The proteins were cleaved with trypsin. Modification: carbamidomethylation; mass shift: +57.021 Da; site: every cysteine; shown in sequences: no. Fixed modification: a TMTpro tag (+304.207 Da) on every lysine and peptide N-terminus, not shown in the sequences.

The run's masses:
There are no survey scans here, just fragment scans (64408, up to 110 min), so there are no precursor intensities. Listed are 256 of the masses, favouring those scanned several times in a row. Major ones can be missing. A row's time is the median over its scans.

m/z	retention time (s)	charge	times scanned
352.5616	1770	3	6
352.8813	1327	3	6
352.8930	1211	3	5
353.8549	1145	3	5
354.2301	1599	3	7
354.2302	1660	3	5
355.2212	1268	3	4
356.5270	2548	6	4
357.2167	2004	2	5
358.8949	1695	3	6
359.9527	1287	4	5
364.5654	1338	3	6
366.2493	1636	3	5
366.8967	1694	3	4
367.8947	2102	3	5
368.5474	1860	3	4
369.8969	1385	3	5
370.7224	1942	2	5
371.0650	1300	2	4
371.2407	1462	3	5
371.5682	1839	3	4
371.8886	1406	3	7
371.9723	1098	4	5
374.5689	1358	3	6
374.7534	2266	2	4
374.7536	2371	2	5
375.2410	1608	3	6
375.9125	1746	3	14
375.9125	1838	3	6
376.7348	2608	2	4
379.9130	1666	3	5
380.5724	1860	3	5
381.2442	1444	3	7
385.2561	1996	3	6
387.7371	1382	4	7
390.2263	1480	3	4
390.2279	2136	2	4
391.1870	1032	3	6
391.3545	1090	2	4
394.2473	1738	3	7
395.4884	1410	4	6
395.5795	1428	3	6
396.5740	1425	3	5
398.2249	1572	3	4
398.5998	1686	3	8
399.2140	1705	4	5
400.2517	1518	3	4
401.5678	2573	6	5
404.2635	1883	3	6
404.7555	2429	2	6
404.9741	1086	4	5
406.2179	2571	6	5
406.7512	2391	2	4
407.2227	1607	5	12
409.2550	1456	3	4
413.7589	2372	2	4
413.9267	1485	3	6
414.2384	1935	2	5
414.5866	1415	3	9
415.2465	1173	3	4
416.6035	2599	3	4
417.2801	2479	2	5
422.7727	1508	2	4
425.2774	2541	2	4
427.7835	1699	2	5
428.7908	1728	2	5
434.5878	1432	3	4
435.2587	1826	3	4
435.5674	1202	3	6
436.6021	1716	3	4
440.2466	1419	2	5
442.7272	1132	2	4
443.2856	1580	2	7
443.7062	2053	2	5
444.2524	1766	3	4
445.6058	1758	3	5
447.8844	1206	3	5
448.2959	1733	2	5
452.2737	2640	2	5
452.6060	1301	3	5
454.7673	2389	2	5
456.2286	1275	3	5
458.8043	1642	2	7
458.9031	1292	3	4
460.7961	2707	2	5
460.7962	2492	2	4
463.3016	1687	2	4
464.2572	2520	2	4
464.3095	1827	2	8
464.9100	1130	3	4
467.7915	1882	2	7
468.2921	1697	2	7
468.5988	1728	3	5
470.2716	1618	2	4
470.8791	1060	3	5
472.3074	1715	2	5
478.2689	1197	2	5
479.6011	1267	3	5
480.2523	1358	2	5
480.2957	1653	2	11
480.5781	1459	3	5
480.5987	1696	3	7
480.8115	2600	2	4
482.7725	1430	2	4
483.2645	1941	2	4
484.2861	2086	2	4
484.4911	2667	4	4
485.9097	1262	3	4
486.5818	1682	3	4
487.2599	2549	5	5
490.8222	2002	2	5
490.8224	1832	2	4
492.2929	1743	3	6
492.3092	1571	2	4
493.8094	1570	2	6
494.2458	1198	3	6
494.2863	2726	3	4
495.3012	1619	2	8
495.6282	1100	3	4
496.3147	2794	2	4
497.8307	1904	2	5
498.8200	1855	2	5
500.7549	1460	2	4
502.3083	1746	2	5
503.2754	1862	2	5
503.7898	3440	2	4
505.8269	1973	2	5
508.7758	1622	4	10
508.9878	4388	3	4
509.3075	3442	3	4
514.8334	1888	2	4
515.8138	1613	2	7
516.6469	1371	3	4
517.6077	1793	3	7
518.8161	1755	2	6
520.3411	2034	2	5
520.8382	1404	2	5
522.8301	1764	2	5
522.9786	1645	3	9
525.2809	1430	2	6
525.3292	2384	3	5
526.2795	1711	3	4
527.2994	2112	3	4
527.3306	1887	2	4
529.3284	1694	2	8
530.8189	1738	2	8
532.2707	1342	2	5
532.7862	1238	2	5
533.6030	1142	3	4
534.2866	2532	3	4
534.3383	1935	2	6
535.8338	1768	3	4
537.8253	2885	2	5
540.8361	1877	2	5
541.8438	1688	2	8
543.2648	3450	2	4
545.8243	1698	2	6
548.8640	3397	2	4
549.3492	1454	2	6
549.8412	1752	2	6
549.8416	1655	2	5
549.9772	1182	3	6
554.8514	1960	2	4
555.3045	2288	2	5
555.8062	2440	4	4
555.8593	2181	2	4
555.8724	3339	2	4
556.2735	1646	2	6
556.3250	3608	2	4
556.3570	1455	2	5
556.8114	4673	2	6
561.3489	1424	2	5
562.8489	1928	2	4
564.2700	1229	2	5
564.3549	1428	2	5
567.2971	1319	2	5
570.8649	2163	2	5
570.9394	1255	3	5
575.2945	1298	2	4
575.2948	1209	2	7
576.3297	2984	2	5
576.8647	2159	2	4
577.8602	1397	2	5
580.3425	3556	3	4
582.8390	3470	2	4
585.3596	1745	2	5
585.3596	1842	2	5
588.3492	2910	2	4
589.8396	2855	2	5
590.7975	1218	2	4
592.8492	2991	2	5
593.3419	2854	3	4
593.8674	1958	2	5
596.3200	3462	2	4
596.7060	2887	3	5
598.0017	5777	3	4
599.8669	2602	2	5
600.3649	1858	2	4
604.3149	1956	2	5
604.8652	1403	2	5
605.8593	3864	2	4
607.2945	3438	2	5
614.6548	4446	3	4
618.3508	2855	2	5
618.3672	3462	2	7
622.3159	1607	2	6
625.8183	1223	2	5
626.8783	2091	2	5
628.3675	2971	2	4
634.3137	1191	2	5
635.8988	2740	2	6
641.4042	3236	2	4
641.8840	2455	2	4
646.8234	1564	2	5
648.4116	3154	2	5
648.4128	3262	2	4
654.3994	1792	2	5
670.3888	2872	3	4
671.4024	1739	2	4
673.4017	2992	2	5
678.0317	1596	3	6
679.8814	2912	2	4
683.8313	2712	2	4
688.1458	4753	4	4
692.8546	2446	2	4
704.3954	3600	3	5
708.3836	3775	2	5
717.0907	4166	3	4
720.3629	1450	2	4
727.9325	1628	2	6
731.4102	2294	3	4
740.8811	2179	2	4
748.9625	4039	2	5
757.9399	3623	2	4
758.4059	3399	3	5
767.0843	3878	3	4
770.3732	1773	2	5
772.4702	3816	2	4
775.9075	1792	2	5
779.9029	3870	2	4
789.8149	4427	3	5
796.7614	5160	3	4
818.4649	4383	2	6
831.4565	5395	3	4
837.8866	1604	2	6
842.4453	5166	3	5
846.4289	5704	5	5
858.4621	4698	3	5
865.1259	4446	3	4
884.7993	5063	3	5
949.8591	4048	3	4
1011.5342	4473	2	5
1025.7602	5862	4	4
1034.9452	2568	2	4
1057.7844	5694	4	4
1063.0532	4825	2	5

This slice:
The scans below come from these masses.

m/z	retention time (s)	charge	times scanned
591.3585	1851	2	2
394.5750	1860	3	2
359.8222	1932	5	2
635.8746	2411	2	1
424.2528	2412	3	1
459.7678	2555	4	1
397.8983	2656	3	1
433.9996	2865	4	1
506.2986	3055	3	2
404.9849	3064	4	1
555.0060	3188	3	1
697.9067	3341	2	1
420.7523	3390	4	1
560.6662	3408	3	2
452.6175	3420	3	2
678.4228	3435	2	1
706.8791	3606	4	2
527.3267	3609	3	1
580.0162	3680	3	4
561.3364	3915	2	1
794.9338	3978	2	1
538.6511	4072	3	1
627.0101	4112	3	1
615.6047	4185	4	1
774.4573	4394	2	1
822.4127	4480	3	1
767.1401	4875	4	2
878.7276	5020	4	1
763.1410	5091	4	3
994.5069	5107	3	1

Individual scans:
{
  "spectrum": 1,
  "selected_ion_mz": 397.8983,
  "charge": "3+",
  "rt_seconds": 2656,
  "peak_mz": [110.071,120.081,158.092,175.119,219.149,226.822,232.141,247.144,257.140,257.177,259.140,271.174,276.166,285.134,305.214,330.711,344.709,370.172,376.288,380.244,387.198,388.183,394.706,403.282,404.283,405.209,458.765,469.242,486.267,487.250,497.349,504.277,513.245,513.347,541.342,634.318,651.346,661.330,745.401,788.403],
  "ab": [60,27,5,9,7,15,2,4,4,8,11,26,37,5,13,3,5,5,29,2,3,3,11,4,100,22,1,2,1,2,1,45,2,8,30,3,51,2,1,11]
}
Rank 1: VHFVETR, 99%
Fragment matches: 110.071 is immonium H, 120.081 is immonium F, 158.092 is y1-NH3+, 175.119 is y1+, 219.149 is FV-CO internal, 247.144 is FV internal, 257.140 is HF-CO internal, 259.140 is y2-NH3+, 271.174 is b2++, 276.166 is y2+, 285.134 is HF internal, 305.214 is tag ion, 344.709 is b3++, 376.288 is a1+, 387.198 is y3-H2O+, 388.183 is y3-NH3+, 394.706 is y6++, 404.283 is b1+, 405.209 is y3+, 458.765 is b5++, 486.267 is y4-H2O+, 487.250 is y4-NH3+, 504.277 is y4+, 513.245 is HFVE internal, 513.347 is a2+, 541.342 is b2+, 634.318 is y5-NH3+, 651.346 is y5+, 788.403 is y6+

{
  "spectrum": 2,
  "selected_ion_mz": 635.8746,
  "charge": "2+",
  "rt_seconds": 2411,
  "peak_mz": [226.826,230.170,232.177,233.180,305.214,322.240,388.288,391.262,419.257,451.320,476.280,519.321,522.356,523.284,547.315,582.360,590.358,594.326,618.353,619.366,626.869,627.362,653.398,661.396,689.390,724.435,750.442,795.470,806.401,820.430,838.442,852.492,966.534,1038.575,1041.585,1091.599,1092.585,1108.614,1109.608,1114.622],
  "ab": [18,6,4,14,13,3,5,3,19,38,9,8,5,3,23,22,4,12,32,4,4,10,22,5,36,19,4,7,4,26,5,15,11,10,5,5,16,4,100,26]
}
Rank 1: NGAAAMK, 99%
Fragment matches: 305.214 is tag ion, 391.262 is a1+, 419.257 is b1+, 451.320 is y1+, 476.280 is b2+, 519.321 is a3+, 547.315 is b3+, 582.360 is y2+, 590.358 is a4+, 618.353 is b4+, 626.869 is p-H2O++, 627.362 is p-NH3++, 653.398 is y3+, 661.396 is a5+, 689.390 is b5+, 724.435 is y4+, 795.470 is y5+, 820.430 is b6+, 852.492 is y6+

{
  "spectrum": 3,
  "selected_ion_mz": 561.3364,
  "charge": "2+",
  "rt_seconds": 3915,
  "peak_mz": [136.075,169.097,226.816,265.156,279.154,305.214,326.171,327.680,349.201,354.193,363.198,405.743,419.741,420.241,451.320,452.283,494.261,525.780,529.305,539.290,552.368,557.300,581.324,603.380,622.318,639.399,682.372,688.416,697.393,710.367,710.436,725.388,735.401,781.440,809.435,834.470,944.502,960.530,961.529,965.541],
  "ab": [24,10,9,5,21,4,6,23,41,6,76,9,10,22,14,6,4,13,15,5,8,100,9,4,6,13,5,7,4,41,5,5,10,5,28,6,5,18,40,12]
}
Rank 1: EMGLVLR, 90%
Fragment matches: 305.214 is tag ion, 622.318 is b3+, 688.416 is y6+, 735.401 is b4+, 834.470 is b5+

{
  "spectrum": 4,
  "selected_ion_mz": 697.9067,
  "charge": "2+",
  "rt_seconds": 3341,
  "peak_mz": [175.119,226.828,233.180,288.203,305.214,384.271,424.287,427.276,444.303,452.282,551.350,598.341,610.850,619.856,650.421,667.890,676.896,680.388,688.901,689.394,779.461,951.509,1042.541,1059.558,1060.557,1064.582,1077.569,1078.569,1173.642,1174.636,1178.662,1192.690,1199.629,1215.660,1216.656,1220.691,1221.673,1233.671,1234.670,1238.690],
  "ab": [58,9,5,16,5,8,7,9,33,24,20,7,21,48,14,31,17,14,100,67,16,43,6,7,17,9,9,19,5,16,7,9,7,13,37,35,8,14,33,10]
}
Rank 1: FVVEGDLRR, 99%
Fragment matches: 175.119 is y1+, 305.214 is tag ion, 424.287 is a1+, 427.276 is y3-NH3+, 444.303 is y3+, 452.282 is b1+, 551.350 is b2+, 598.341 is y5-H2O+, 610.850 is b8++, 650.421 is b3+, 688.901 is p-H2O++, 689.394 is p-NH3++, 779.461 is b4+, 951.509 is b6+, 1220.691 is b8+

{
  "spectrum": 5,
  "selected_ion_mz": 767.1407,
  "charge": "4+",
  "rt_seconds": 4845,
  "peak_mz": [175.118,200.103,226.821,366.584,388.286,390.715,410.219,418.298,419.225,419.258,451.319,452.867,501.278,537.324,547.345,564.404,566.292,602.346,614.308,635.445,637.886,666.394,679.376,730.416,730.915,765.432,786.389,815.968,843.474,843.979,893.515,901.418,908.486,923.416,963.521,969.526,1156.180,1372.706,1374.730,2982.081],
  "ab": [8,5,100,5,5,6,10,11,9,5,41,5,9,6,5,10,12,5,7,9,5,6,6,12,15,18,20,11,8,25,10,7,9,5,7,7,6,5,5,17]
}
Rank 1: NM[+15.9949]ITGAAQM[+15.9949]DGAILVVAATDGPMPQTR, 90%
Fragment matches: 175.118 is y1+, 419.258 is b1+, 501.278 is y4+, 566.292 is b2+, 614.308 is y5-H2O+, 679.376 is b3+, 786.389 is y7+, 901.418 is y8+, 908.486 is b6+

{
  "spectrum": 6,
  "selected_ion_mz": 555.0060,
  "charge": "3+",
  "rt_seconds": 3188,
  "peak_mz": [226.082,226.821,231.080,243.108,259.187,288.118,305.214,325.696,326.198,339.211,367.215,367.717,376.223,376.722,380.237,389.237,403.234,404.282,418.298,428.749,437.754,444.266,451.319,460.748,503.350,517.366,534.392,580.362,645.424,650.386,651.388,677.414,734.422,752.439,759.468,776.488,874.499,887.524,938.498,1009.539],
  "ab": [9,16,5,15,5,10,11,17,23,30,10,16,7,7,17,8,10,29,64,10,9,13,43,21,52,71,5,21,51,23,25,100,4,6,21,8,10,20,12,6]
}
Rank 1: IVQNQVPEK, 99%
Fragment matches: 243.108 is QN internal, 305.214 is tag ion, 339.211 is y3++, 418.298 is b1+, 451.319 is y1+, 517.366 is b2+, 580.362 is y2+, 645.424 is b3+, 677.414 is y3+, 759.468 is b4+, 776.488 is y4+, 887.524 is b5+

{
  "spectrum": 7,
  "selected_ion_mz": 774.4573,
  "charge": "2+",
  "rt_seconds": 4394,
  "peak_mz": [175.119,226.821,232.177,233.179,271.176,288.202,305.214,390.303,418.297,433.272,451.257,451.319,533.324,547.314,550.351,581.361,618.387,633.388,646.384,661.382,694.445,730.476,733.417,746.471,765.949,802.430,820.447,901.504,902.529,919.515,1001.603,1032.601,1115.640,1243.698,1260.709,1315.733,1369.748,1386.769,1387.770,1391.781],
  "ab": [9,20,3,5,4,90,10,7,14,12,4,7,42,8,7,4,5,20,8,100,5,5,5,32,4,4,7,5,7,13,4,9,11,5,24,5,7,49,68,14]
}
Rank 1: QNVSSVIIDLR, 99%
Fragment matches: 175.119 is y1+, 271.176 is y2-NH3+, 288.202 is y2+, 305.214 is tag ion, 433.272 is b1+, 547.314 is b2+, 618.387 is a3+, 646.384 is b3+, 733.417 is b4+, 765.949 is p-NH3++, 802.430 is b5-H2O+, 820.447 is b5+, 901.504 is b6-H2O+, 902.529 is y8+, 919.515 is b6+, 1001.603 is y9+, 1032.601 is b7+, 1115.640 is y10+, 1260.709 is b9+

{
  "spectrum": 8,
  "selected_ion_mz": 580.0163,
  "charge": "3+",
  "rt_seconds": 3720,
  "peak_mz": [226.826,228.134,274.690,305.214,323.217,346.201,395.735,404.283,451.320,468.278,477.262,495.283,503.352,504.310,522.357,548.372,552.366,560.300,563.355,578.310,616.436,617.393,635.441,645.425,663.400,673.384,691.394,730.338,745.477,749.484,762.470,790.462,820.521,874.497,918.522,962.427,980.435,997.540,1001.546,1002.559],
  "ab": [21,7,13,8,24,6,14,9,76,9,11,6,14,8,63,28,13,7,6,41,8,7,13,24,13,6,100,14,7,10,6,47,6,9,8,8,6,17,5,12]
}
Rank 1: GDTLVQANLAK, 99%
Fragment matches: 228.134 is VQ internal, 305.214 is tag ion, 451.320 is y1+, 477.262 is b2+, 522.357 is y2+, 560.300 is b3-H2O+, 578.310 is b3+, 635.441 is y3+, 663.400 is a4+, 673.384 is b4-H2O+, 691.394 is b4+, 749.484 is y4+, 762.470 is a5+, 790.462 is b5+, 820.521 is y5+, 918.522 is b6+

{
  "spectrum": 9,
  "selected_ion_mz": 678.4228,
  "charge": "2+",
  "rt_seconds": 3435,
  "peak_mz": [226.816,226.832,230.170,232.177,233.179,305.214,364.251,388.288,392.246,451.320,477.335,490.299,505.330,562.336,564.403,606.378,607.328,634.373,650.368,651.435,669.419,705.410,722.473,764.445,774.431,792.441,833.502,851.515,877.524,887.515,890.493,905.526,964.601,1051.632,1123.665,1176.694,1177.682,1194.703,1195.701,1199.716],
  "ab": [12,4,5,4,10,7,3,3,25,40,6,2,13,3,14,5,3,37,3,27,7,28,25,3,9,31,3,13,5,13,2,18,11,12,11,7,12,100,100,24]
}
Rank 1: SLEASIK, 99%
Fragment matches: 305.214 is tag ion, 364.251 is a1+, 392.246 is b1+, 451.320 is y1+, 477.335 is a2+, 505.330 is b2+, 564.403 is y2+, 606.378 is a3+, 634.373 is b3+, 651.435 is y3+, 669.419 is p-H2O++, 705.410 is b4+, 722.473 is y4+, 764.445 is a5+, 774.431 is b5-H2O+, 792.441 is b5+, 833.502 is y5-H2O+, 851.515 is y5+, 887.515 is b6-H2O+, 905.526 is b6+, 964.601 is y6+

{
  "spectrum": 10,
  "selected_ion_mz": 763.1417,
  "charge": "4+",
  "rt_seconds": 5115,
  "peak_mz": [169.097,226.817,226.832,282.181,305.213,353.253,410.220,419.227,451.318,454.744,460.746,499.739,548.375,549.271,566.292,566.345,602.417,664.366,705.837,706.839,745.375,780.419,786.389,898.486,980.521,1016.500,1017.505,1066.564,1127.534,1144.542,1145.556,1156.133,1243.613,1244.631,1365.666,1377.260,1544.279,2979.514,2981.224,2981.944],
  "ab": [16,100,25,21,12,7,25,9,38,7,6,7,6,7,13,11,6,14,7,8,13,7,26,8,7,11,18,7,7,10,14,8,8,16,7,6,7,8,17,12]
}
Rank 1: NM[+15.9949]ITGAAQMDGAILVVAATDGPMPQTR, 60%; alternatively something unlisted, 40%
Fragment matches: 305.213 is tag ion, 549.271 is b2-NH3+, 566.292 is b2+, 780.419 is b4+, 786.389 is y7+, 1127.534 is y11-NH3+, 1144.542 is y11+, 1243.613 is y12+

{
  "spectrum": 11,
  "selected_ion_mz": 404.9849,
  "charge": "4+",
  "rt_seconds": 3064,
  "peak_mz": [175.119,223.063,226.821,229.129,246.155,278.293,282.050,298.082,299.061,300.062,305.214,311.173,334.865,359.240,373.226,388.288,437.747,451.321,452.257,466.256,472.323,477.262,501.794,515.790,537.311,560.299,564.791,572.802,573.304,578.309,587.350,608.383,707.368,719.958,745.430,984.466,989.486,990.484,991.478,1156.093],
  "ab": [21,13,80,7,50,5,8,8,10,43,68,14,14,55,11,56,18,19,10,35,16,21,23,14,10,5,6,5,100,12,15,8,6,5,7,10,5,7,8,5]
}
Rank 1: FRHEGVDLIAR, 99%
Fragment matches: 175.119 is y1+, 229.129 is y2-NH3+, 246.155 is y2+, 305.214 is tag ion, 311.173 is b5+++, 359.240 is y3+, 373.226 is b3++, 437.747 is b4++, 466.256 is b5++, 472.323 is y4+, 515.790 is b6++, 564.791 is b7-NH3++, 573.304 is b7++, 587.350 is y5+, 608.383 is b2+

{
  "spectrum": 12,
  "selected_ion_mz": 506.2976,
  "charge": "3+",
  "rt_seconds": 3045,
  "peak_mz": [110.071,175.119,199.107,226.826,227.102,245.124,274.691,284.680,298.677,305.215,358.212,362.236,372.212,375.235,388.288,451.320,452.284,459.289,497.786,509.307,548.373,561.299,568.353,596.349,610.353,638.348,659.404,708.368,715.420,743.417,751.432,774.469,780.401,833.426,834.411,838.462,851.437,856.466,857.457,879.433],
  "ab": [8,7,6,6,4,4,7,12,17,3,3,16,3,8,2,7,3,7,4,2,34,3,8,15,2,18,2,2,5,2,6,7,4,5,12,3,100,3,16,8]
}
Rank 1: GPHFPEPK, 99%
Fragment matches: 110.071 is immonium H, 274.691 is y2++, 298.677 is b3++, 305.215 is tag ion, 362.236 is b1+, 372.212 is b4++, 451.320 is y1+, 459.289 is b2+, 548.373 is y2+, 568.353 is a3+, 596.349 is b3+, 659.404 is y3-H2O+, 715.420 is a4+, 743.417 is b4+, 774.469 is y4+

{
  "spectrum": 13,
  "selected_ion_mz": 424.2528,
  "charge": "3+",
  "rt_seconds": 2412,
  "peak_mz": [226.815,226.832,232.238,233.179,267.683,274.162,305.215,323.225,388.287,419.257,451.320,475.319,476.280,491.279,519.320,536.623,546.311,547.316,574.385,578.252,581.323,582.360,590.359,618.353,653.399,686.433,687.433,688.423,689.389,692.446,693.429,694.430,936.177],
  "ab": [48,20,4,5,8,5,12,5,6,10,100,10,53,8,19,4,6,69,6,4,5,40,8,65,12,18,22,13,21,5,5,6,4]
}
The same neutral mass as scan 2, at another charge and at about the same time. Shared peaks include that scan's b1+, b2+, b3+, b4+, b5+, y1+, y2+ and y3+.
Rank 1: NGAAAMK, 99%
Fragment matches: 305.215 is tag ion, 419.257 is b1+, 451.320 is y1+, 476.280 is b2+, 519.320 is a3+, 547.316 is b3+, 582.360 is y2+, 590.359 is a4+, 618.353 is b4+, 653.399 is y3+, 689.389 is b5+

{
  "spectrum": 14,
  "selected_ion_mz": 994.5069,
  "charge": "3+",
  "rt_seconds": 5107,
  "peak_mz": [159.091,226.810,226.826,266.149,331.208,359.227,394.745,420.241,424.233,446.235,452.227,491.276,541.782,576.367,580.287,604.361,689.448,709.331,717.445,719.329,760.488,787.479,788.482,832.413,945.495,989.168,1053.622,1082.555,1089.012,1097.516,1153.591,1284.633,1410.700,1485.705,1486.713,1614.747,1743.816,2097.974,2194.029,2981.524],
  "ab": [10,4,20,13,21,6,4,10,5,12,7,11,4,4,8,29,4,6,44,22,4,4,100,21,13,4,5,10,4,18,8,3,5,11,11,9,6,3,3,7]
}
Rank 1: DALLAPPAWQEGGSMAHLLGTDDVGR, 99%
Fragment matches: 159.091 is immonium W, 266.149 is APP internal, 331.208 is y3+, 420.241 is b1+, 446.235 is y4+, 452.227 is PPAW internal, 491.276 is b2+, 541.782 is y10++, 576.367 is a3+, 580.287 is PPAWQ internal, 604.361 is b3+, 689.448 is a4+, 709.331 is PPAWQE internal, 717.445 is b4+, 719.329 is y7+, 760.488 is a5+, 788.482 is b5+, 832.413 is y8+, 945.495 is y9+, 1053.622 is b8+, 1082.555 is y10+, 1089.012 is y21-NH3++, 1097.516 is y21++, 1153.591 is y11+, 1284.633 is y12+, 1485.705 is y15+, 1486.713 is y15+ iso1, 1614.747 is y16+, 2194.029 is y21+

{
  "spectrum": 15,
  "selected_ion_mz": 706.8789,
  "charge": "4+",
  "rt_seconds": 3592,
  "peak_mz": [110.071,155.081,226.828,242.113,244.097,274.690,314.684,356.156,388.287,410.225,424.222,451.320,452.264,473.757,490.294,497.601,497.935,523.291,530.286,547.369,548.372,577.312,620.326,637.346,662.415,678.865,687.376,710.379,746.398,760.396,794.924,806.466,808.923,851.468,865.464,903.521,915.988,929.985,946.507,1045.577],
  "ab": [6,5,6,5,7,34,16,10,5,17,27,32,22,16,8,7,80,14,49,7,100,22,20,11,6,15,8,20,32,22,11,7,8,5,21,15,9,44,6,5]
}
Rank 1: GSMASVAFHLNTQLNNGETPK, 40%; alternatively something unlisted, 60%
Fragment matches: 110.071 is immonium H, 274.690 is y2++, 451.320 is y1+, 548.372 is y2+, 710.379 is b11++

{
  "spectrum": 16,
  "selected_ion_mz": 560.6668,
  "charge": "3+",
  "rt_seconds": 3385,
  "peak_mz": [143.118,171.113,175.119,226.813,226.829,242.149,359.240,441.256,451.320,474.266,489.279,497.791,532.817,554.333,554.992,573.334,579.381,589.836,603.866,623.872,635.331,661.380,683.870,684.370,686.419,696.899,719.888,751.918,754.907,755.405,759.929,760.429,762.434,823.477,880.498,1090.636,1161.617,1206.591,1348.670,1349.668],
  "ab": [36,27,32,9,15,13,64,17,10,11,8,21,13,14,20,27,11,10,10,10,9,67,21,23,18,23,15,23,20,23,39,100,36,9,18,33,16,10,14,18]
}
Rank 1: ERPIGHLVDALR, 99%
Fragment matches: 143.118 is IG-CO internal, 171.113 is IG internal, 175.119 is y1+, 359.240 is y3+, 474.266 is y4+, 489.279 is b6-NH3++, 497.791 is b6++, 554.333 is b7++, 554.992 is p-NH3+++, 573.334 is y5+, 603.866 is b8++, 623.872 is y11++, 661.380 is b9++, 686.419 is y6+, 696.899 is b10++, 823.477 is y7+, 880.498 is y8+, 1090.636 is y10+

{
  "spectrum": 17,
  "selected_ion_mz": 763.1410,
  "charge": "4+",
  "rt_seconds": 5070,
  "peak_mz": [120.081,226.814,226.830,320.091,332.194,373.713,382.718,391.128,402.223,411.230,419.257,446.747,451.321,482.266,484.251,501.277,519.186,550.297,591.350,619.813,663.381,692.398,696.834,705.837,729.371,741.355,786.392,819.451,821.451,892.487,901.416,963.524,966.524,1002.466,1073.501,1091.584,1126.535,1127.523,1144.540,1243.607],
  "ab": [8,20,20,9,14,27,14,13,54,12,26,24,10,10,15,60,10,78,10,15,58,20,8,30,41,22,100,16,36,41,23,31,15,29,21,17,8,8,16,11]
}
Against scan 5, this peptide measures about 16.00 Da lighter. The peaks in common include scan 5's b1+, y4+, y7+ and y8+. Shifted by that mass: scan 5's b2+ to 550.297, b3+ to 663.381, b6+ to 892.487.
Rank 1: NMITGAAQM[+15.9949]DGAILVVAATDGPMPQTR, 99%
Fragment matches: 320.091 is M[+15.9949]DG internal, 391.128 is QM[+15.9949]D internal, 419.257 is b1+, 484.251 is y4-NH3+, 501.277 is y4+, 550.297 is b2+, 663.381 is b3+, 729.371 is y6+, 786.392 is y7+, 821.451 is b5+, 892.487 is b6+, 901.416 is y8+, 963.524 is b7+, 1002.466 is y9+, 1073.501 is y10+, 1091.584 is b8+, 1126.535 is y11-H2O+, 1127.523 is y11-NH3+, 1144.540 is y11+, 1243.607 is y12+

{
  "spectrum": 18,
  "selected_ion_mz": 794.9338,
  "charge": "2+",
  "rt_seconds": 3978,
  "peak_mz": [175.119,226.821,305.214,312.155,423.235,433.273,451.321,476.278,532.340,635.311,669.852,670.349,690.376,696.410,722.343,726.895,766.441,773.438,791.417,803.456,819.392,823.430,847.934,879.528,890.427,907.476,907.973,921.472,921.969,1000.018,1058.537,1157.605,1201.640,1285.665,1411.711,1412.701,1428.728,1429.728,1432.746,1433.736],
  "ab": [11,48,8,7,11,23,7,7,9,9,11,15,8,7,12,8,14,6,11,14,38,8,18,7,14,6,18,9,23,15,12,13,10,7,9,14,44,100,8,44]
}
Rank 1: QVYALGTETFR, 90%
Fragment matches: 175.119 is y1+, 305.214 is tag ion, 423.235 is y3+, 433.273 is b1+, 532.340 is b2+, 635.311 is y5-H2O+, 766.441 is b4+, 823.430 is y7+, 879.528 is b5+

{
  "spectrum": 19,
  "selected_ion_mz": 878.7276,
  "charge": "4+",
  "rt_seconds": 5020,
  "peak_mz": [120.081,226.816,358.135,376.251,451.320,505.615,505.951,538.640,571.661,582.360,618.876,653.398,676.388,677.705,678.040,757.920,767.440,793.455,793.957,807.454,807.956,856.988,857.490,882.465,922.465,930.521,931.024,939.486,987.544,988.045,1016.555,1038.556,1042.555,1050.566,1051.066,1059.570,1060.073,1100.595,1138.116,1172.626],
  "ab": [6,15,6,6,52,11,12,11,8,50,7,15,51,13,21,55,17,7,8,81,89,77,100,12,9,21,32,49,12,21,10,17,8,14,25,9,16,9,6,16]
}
Rank 1: AVEEKADYVVFNGSVGSLVGDNAMK, 99%
Fragment matches: 120.081 is immonium F, 358.135 is GDNA internal, 376.251 is b1+, 451.320 is y1+, 582.360 is y2+, 618.876 is b6++, 653.398 is y3+, 676.388 is b7++, 757.920 is b8++, 767.440 is y4+, 807.454 is b9++, 807.956 is b9++ iso1, 856.988 is b10++, 857.490 is b10++ iso1, 882.465 is y5+, 922.465 is y6-NH3+, 930.521 is b11++, 931.024 is b11++ iso1, 939.486 is y6+, 987.544 is b12++, 988.045 is b12++ iso1, 1038.556 is y7+, 1050.566 is b14-H2O++, 1051.066 is b14-NH3++, 1059.570 is b14++, 1060.073 is b14++ iso1, 1100.595 is b15-NH3++, 1172.626 is b17-NH3++

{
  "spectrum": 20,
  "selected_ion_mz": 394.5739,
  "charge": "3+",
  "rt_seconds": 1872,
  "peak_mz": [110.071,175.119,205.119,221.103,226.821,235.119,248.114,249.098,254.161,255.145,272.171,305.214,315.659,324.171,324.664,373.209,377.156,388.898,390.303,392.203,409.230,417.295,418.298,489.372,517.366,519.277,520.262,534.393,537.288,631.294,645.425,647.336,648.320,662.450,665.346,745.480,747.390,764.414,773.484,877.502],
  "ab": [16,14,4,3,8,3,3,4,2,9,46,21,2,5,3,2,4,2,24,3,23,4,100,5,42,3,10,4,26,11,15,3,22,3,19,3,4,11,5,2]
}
Rank 1: LVQQHPR, 99%
Fragment matches: 110.071 is immonium H, 175.119 is y1+, 205.119 is y3++, 235.119 is HP internal, 254.161 is y2-H2O+, 255.145 is y2-NH3+, 272.171 is y2+, 305.214 is tag ion, 324.664 is y5-NH3++, 388.898 is p-NH3+++, 390.303 is a1+, 392.203 is y3-NH3+, 409.230 is y3+, 418.298 is b1+, 489.372 is a2+, 517.366 is b2+, 519.277 is y4-H2O+, 520.262 is y4-NH3+, 537.288 is y4+, 645.425 is b3+, 648.320 is y5-NH3+, 665.346 is y5+, 747.390 is y6-NH3+, 764.414 is y6+, 773.484 is b4+

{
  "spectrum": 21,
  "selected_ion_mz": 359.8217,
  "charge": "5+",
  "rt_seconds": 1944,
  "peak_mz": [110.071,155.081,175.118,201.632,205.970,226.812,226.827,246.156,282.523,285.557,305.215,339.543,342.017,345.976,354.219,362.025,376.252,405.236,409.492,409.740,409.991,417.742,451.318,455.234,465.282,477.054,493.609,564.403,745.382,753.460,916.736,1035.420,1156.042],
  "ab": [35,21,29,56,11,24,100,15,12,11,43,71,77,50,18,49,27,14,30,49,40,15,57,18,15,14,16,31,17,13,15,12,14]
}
Rank 1: none found

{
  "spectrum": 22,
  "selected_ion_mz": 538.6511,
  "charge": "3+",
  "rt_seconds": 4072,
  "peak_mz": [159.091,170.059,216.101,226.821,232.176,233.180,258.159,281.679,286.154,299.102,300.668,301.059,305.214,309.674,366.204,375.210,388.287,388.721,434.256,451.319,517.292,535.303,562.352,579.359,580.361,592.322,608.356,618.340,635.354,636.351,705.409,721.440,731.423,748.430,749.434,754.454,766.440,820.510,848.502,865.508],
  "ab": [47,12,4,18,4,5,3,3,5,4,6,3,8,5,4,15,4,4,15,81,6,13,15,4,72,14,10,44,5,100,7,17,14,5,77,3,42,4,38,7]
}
Rank 1: ETTIVWEK, 99%
Fragment matches: 159.091 is immonium W, 258.159 is VW-CO internal, 281.679 is y2-H2O++, 286.154 is VW internal, 305.214 is tag ion, 375.210 is y3-NH3++, 434.256 is b1+, 451.319 is y1+, 517.292 is b2-H2O+, 535.303 is b2+, 562.352 is y2-H2O+, 580.361 is y2+, 608.356 is a3+, 618.340 is b3-H2O+, 636.351 is b3+, 721.440 is a4+, 731.423 is b4-H2O+, 748.430 is y3-H2O+, 749.434 is b4+, 766.440 is y3+, 820.510 is a5+, 848.502 is b5+, 865.508 is y4+

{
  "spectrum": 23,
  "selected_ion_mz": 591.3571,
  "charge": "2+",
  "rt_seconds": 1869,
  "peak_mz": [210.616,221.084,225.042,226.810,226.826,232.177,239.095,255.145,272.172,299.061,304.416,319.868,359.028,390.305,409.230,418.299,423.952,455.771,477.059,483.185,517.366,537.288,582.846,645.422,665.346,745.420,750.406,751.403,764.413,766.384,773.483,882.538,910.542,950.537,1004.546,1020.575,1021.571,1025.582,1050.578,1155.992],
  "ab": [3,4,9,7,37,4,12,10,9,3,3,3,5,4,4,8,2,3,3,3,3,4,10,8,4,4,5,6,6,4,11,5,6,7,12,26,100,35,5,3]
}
The same neutral mass as scan 20, at another charge and at about the same time. Shared peaks include that scan's b2+, b3+, b4+, y2+, y3+, y4+, y5+ and y6+.
Rank 1: LVQQHPR, 99%
Fragment matches: 255.145 is y2-NH3+, 272.172 is y2+, 390.305 is a1+, 409.230 is y3+, 418.299 is b1+, 455.771 is b5++, 517.366 is b2+, 537.288 is y4+, 582.846 is p-NH3++, 645.422 is b3+, 665.346 is y5+, 764.413 is y6+, 773.483 is b4+, 910.542 is b5+

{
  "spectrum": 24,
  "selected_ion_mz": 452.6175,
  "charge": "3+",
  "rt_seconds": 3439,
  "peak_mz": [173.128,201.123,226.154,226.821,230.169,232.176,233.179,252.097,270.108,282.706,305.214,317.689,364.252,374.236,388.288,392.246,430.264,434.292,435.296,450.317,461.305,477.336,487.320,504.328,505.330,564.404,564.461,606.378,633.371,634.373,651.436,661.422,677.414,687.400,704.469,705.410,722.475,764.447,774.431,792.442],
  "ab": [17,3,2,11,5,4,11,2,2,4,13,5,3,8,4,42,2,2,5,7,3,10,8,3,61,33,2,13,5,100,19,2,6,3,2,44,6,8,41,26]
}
The same neutral mass as scan 9, in a different charge state and at about the same time. Recurring here: scan 9's b1+, b2+, b3+, b4+, b5+, y2+, y3+ and y4+.
Rank 1: SLEASIK, 95%
Fragment matches: 173.128 is SI-CO internal, 201.123 is SI internal, 282.706 is y2++, 305.214 is tag ion, 364.252 is a1+, 392.246 is b1+, 434.292 is y1-NH3+, 477.336 is a2+, 487.320 is b2-H2O+, 505.330 is b2+, 564.404 is y2+, 606.378 is a3+, 634.373 is b3+, 651.436 is y3+, 677.414 is a4+, 687.400 is b4-H2O+, 704.469 is y4-H2O+, 705.410 is b4+, 722.475 is y4+, 764.447 is a5+, 774.431 is b5-H2O+, 792.442 is b5+

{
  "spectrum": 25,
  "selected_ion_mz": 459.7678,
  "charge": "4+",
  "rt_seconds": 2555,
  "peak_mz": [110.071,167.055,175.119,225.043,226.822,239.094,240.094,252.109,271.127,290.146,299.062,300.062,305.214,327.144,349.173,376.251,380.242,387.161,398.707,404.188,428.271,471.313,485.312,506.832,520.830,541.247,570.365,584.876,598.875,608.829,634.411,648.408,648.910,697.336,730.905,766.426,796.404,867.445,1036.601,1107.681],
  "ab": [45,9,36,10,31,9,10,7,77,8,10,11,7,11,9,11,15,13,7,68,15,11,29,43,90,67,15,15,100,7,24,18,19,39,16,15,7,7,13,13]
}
Rank 1: AQVRPLAVGVHNDR, 99%
Fragment matches: 110.071 is immonium H, 175.119 is y1+, 252.109 is HN internal, 271.127 is y4++, 290.146 is y2+, 305.214 is tag ion, 349.173 is y6++, 376.251 is b1+, 380.242 is b4++, 387.161 is y3-NH3+, 398.707 is y7++, 404.188 is y3+, 485.312 is b6++, 520.830 is b7++, 541.247 is y4+, 570.365 is b8++, 598.875 is b9++, 608.829 is y11-NH3++, 648.408 is b10++, 648.910 is b10++ iso1, 697.336 is y6+, 730.905 is y13++, 796.404 is y7+, 867.445 is y8+

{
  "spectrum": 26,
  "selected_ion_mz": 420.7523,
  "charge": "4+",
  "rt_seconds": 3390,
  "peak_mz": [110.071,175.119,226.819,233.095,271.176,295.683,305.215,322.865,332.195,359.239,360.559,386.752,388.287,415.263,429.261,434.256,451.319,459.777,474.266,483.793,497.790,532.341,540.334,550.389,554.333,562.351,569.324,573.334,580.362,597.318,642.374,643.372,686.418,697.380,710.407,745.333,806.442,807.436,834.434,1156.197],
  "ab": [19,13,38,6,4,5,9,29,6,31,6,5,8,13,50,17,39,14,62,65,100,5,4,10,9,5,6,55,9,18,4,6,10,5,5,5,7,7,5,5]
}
Same neutral mass as scan 16, in a different charge state and at about the same time. Recurring here: that scan's b6++, b7++, y1+, y3+, y4+, y5+ and y6+.
Rank 1: ERPIGHLVDALR, 99%
Fragment matches: 110.071 is immonium H, 175.119 is y1+, 271.176 is y2-NH3+, 295.683 is b2++, 305.215 is tag ion, 332.195 is b6+++, 359.239 is y3+, 429.261 is b5++, 434.256 is b1+, 474.266 is y4+, 497.790 is b6++, 554.333 is b7++, 573.334 is y5+, 686.418 is y6+, 806.442 is y7-NH3+

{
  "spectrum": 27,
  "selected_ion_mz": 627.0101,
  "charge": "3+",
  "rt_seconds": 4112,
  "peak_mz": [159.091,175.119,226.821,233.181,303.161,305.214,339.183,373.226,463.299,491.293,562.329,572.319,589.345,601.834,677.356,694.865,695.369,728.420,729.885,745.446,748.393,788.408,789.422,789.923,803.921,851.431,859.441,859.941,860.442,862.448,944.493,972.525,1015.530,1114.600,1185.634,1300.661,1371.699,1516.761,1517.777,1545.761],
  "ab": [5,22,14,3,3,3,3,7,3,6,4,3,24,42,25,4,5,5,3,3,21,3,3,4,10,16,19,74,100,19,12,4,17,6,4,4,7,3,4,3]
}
Rank 1: WADAVASERPAFVR, 99%
Fragment matches: 159.091 is immonium W, 175.119 is y1+, 305.214 is tag ion, 373.226 is y6++, 463.299 is a1+, 491.293 is b1+, 562.329 is b2+, 572.319 is y5-NH3+, 589.345 is y5+, 601.834 is y11++, 677.356 is b3+, 694.865 is y13++, 695.369 is y13++ iso1, 728.420 is y6-NH3+, 729.885 is b11++, 745.446 is y6+, 748.393 is b4+, 944.493 is y8-NH3+, 1015.530 is y9-NH3+, 1114.600 is y10-NH3+, 1185.634 is y11-NH3+, 1300.661 is y12-NH3+, 1371.699 is y13-NH3+

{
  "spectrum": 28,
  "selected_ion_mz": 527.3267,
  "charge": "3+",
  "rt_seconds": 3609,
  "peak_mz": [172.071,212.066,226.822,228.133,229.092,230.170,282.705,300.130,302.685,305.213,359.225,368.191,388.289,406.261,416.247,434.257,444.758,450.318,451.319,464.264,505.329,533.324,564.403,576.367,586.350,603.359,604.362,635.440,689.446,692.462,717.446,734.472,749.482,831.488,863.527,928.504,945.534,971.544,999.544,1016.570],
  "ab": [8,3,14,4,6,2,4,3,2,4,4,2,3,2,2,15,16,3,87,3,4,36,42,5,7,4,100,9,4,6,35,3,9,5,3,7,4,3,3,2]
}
Rank 1: EVAINGGALK, 99%
Fragment matches: 172.071 is NG internal, 228.133 is IN internal, 229.092 is NGG internal, 282.705 is y2++, 300.130 is NGGA internal, 305.213 is tag ion, 406.261 is a1+, 434.257 is b1+, 451.319 is y1+, 505.329 is a2+, 533.324 is b2+, 564.403 is y2+, 576.367 is a3+, 586.350 is b3-H2O+, 604.362 is b3+, 635.440 is y3+, 689.446 is a4+, 692.462 is y4+, 717.446 is b4+, 749.482 is y5+, 831.488 is b5+, 863.527 is y6+, 928.504 is b7-NH3+, 945.534 is b7+, 999.544 is b8-NH3+, 1016.570 is b8+

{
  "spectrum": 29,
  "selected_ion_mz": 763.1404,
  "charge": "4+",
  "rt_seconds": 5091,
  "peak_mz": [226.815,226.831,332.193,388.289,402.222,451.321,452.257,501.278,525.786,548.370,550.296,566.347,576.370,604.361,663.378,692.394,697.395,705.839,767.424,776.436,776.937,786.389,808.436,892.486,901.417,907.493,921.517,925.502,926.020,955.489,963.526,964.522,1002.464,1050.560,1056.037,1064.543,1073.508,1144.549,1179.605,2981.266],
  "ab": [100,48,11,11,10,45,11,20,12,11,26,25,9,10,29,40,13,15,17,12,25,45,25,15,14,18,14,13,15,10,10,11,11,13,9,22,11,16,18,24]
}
The same precursor as scan 17 and at about the same time. Shared peaks include that scan's b6+, b7+, y4+, y7+, y8+, y9+, y10+ and y11+.
Rank 1: NMITGAAQM[+15.9949]DGAILVVAATDGPMPQTR, 90%
Fragment matches: 501.278 is y4+, 550.296 is b2+, 663.378 is b3+, 786.389 is y7+, 892.486 is b6+, 901.417 is y8+, 963.526 is b7+, 964.522 is b7+ iso1, 1002.464 is y9+, 1073.508 is y10+, 1144.549 is y11+

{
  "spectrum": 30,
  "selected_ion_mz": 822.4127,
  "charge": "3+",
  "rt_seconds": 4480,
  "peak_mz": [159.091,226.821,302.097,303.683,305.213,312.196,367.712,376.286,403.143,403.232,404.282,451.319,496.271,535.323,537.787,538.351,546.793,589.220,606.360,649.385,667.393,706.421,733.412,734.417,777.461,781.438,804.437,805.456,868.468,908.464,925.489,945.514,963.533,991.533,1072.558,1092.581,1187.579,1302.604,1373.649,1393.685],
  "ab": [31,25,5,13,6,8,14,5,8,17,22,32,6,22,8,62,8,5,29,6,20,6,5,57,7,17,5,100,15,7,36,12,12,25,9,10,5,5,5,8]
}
Rank 1: VMAQAWTADDFGSNESK, 99%
Fragment matches: 159.091 is immonium W, 302.097 is ADD internal, 305.213 is tag ion, 376.286 is a1+, 403.143 is TADD internal, 404.282 is b1+, 451.319 is y1+, 535.323 is b2+, 538.351 is y2+, 606.360 is b3+, 649.385 is y3-H2O+, 667.393 is y3+, 706.421 is a4+, 734.417 is b4+, 777.461 is a5+, 781.438 is y4+, 805.456 is b5+, 868.468 is y5+, 908.464 is y6-NH3+, 925.489 is y6+, 963.533 is a6+, 991.533 is b6+, 1072.558 is y7+, 1092.581 is b7+, 1187.579 is y8+, 1302.604 is y9+, 1373.649 is y10+, 1393.685 is b10+

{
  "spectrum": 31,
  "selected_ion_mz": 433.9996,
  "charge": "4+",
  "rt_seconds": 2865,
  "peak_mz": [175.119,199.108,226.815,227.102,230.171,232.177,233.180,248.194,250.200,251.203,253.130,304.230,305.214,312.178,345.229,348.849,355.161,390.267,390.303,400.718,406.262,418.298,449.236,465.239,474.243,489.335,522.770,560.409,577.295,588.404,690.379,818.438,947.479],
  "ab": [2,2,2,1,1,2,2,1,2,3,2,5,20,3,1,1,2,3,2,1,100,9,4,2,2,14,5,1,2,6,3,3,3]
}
Rank 1: IAVTPEQLQHHR, 99%
Fragment matches: 175.119 is y1+, 305.214 is tag ion, 312.178 is y2+, 348.849 is y8+++, 355.161 is PEQ internal, 390.303 is a1+, 418.298 is b1+, 449.236 is y3+, 465.239 is y7-H2O++, 474.243 is y7++, 489.335 is b2+, 522.770 is y8++, 560.409 is a3+, 577.295 is y4+, 588.404 is b3+, 690.379 is y5+, 818.438 is y6+, 947.479 is y7+

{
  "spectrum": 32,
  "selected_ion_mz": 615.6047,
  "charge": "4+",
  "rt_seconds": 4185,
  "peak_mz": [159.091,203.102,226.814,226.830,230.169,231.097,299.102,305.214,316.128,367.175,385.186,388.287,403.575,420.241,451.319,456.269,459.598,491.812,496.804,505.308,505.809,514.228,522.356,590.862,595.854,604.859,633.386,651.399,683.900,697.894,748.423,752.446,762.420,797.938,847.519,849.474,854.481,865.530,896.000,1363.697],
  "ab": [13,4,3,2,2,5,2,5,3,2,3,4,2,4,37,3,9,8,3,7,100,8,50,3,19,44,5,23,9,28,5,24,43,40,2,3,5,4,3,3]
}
Rank 1: DTGKPTWEALTEAK, 99%
Fragment matches: 159.091 is immonium W, 203.102 is TE-CO internal, 231.097 is TE internal, 305.214 is tag ion, 316.128 is WE internal, 367.175 is PTW-H2O internal, 385.186 is PTW internal, 420.241 is b1+, 451.319 is y1+, 496.804 is b4-H2O++, 505.809 is b4++, 514.228 is PTWE internal, 522.356 is y2+, 595.854 is b6-H2O++, 604.859 is b6++, 633.386 is y3-H2O+, 651.399 is y3+, 697.894 is b7++, 752.446 is y4+, 762.420 is b8++, 797.938 is b9++, 847.519 is y5-H2O+, 854.481 is b10++, 865.530 is y5+, 896.000 is b11-H2O++

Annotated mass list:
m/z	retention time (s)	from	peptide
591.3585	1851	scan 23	LVQQHPR
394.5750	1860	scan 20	LVQQHPR
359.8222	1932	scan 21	not assigned
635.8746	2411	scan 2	NGAAAMK
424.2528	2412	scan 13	NGAAAMK
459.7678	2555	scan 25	AQVRPLAVGVHNDR
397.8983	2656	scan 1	VHFVETR
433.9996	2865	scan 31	IAVTPEQLQHHR
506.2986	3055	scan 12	GPHFPEPK
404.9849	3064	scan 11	FRHEGVDLIAR
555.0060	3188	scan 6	IVQNQVPEK
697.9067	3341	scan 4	FVVEGDLRR
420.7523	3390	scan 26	ERPIGHLVDALR
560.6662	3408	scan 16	ERPIGHLVDALR
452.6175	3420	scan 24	SLEASIK
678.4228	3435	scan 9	SLEASIK
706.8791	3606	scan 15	GSMASVAFHLNTQLNNGETPK (only a guess)
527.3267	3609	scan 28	EVAINGGALK
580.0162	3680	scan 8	GDTLVQANLAK
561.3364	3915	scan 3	EMGLVLR
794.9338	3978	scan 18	QVYALGTETFR
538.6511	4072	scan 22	ETTIVWEK
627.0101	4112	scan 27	WADAVASERPAFVR
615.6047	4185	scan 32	DTGKPTWEALTEAK
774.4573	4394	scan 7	QNVSSVIIDLR
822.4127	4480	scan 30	VMAQAWTADDFGSNESK
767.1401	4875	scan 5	NM[+15.9949]ITGAAQM[+15.9949]DGAILVVAATDGPMPQTR
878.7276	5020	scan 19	AVEEKADYVVFNGSVGSLVGDNAMK
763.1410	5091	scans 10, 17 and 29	NMITGAAQM[+15.9949]DGAILVVAATDGPMPQTR
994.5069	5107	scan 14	DALLAPPAWQEGGSMAHLLGTDDVGR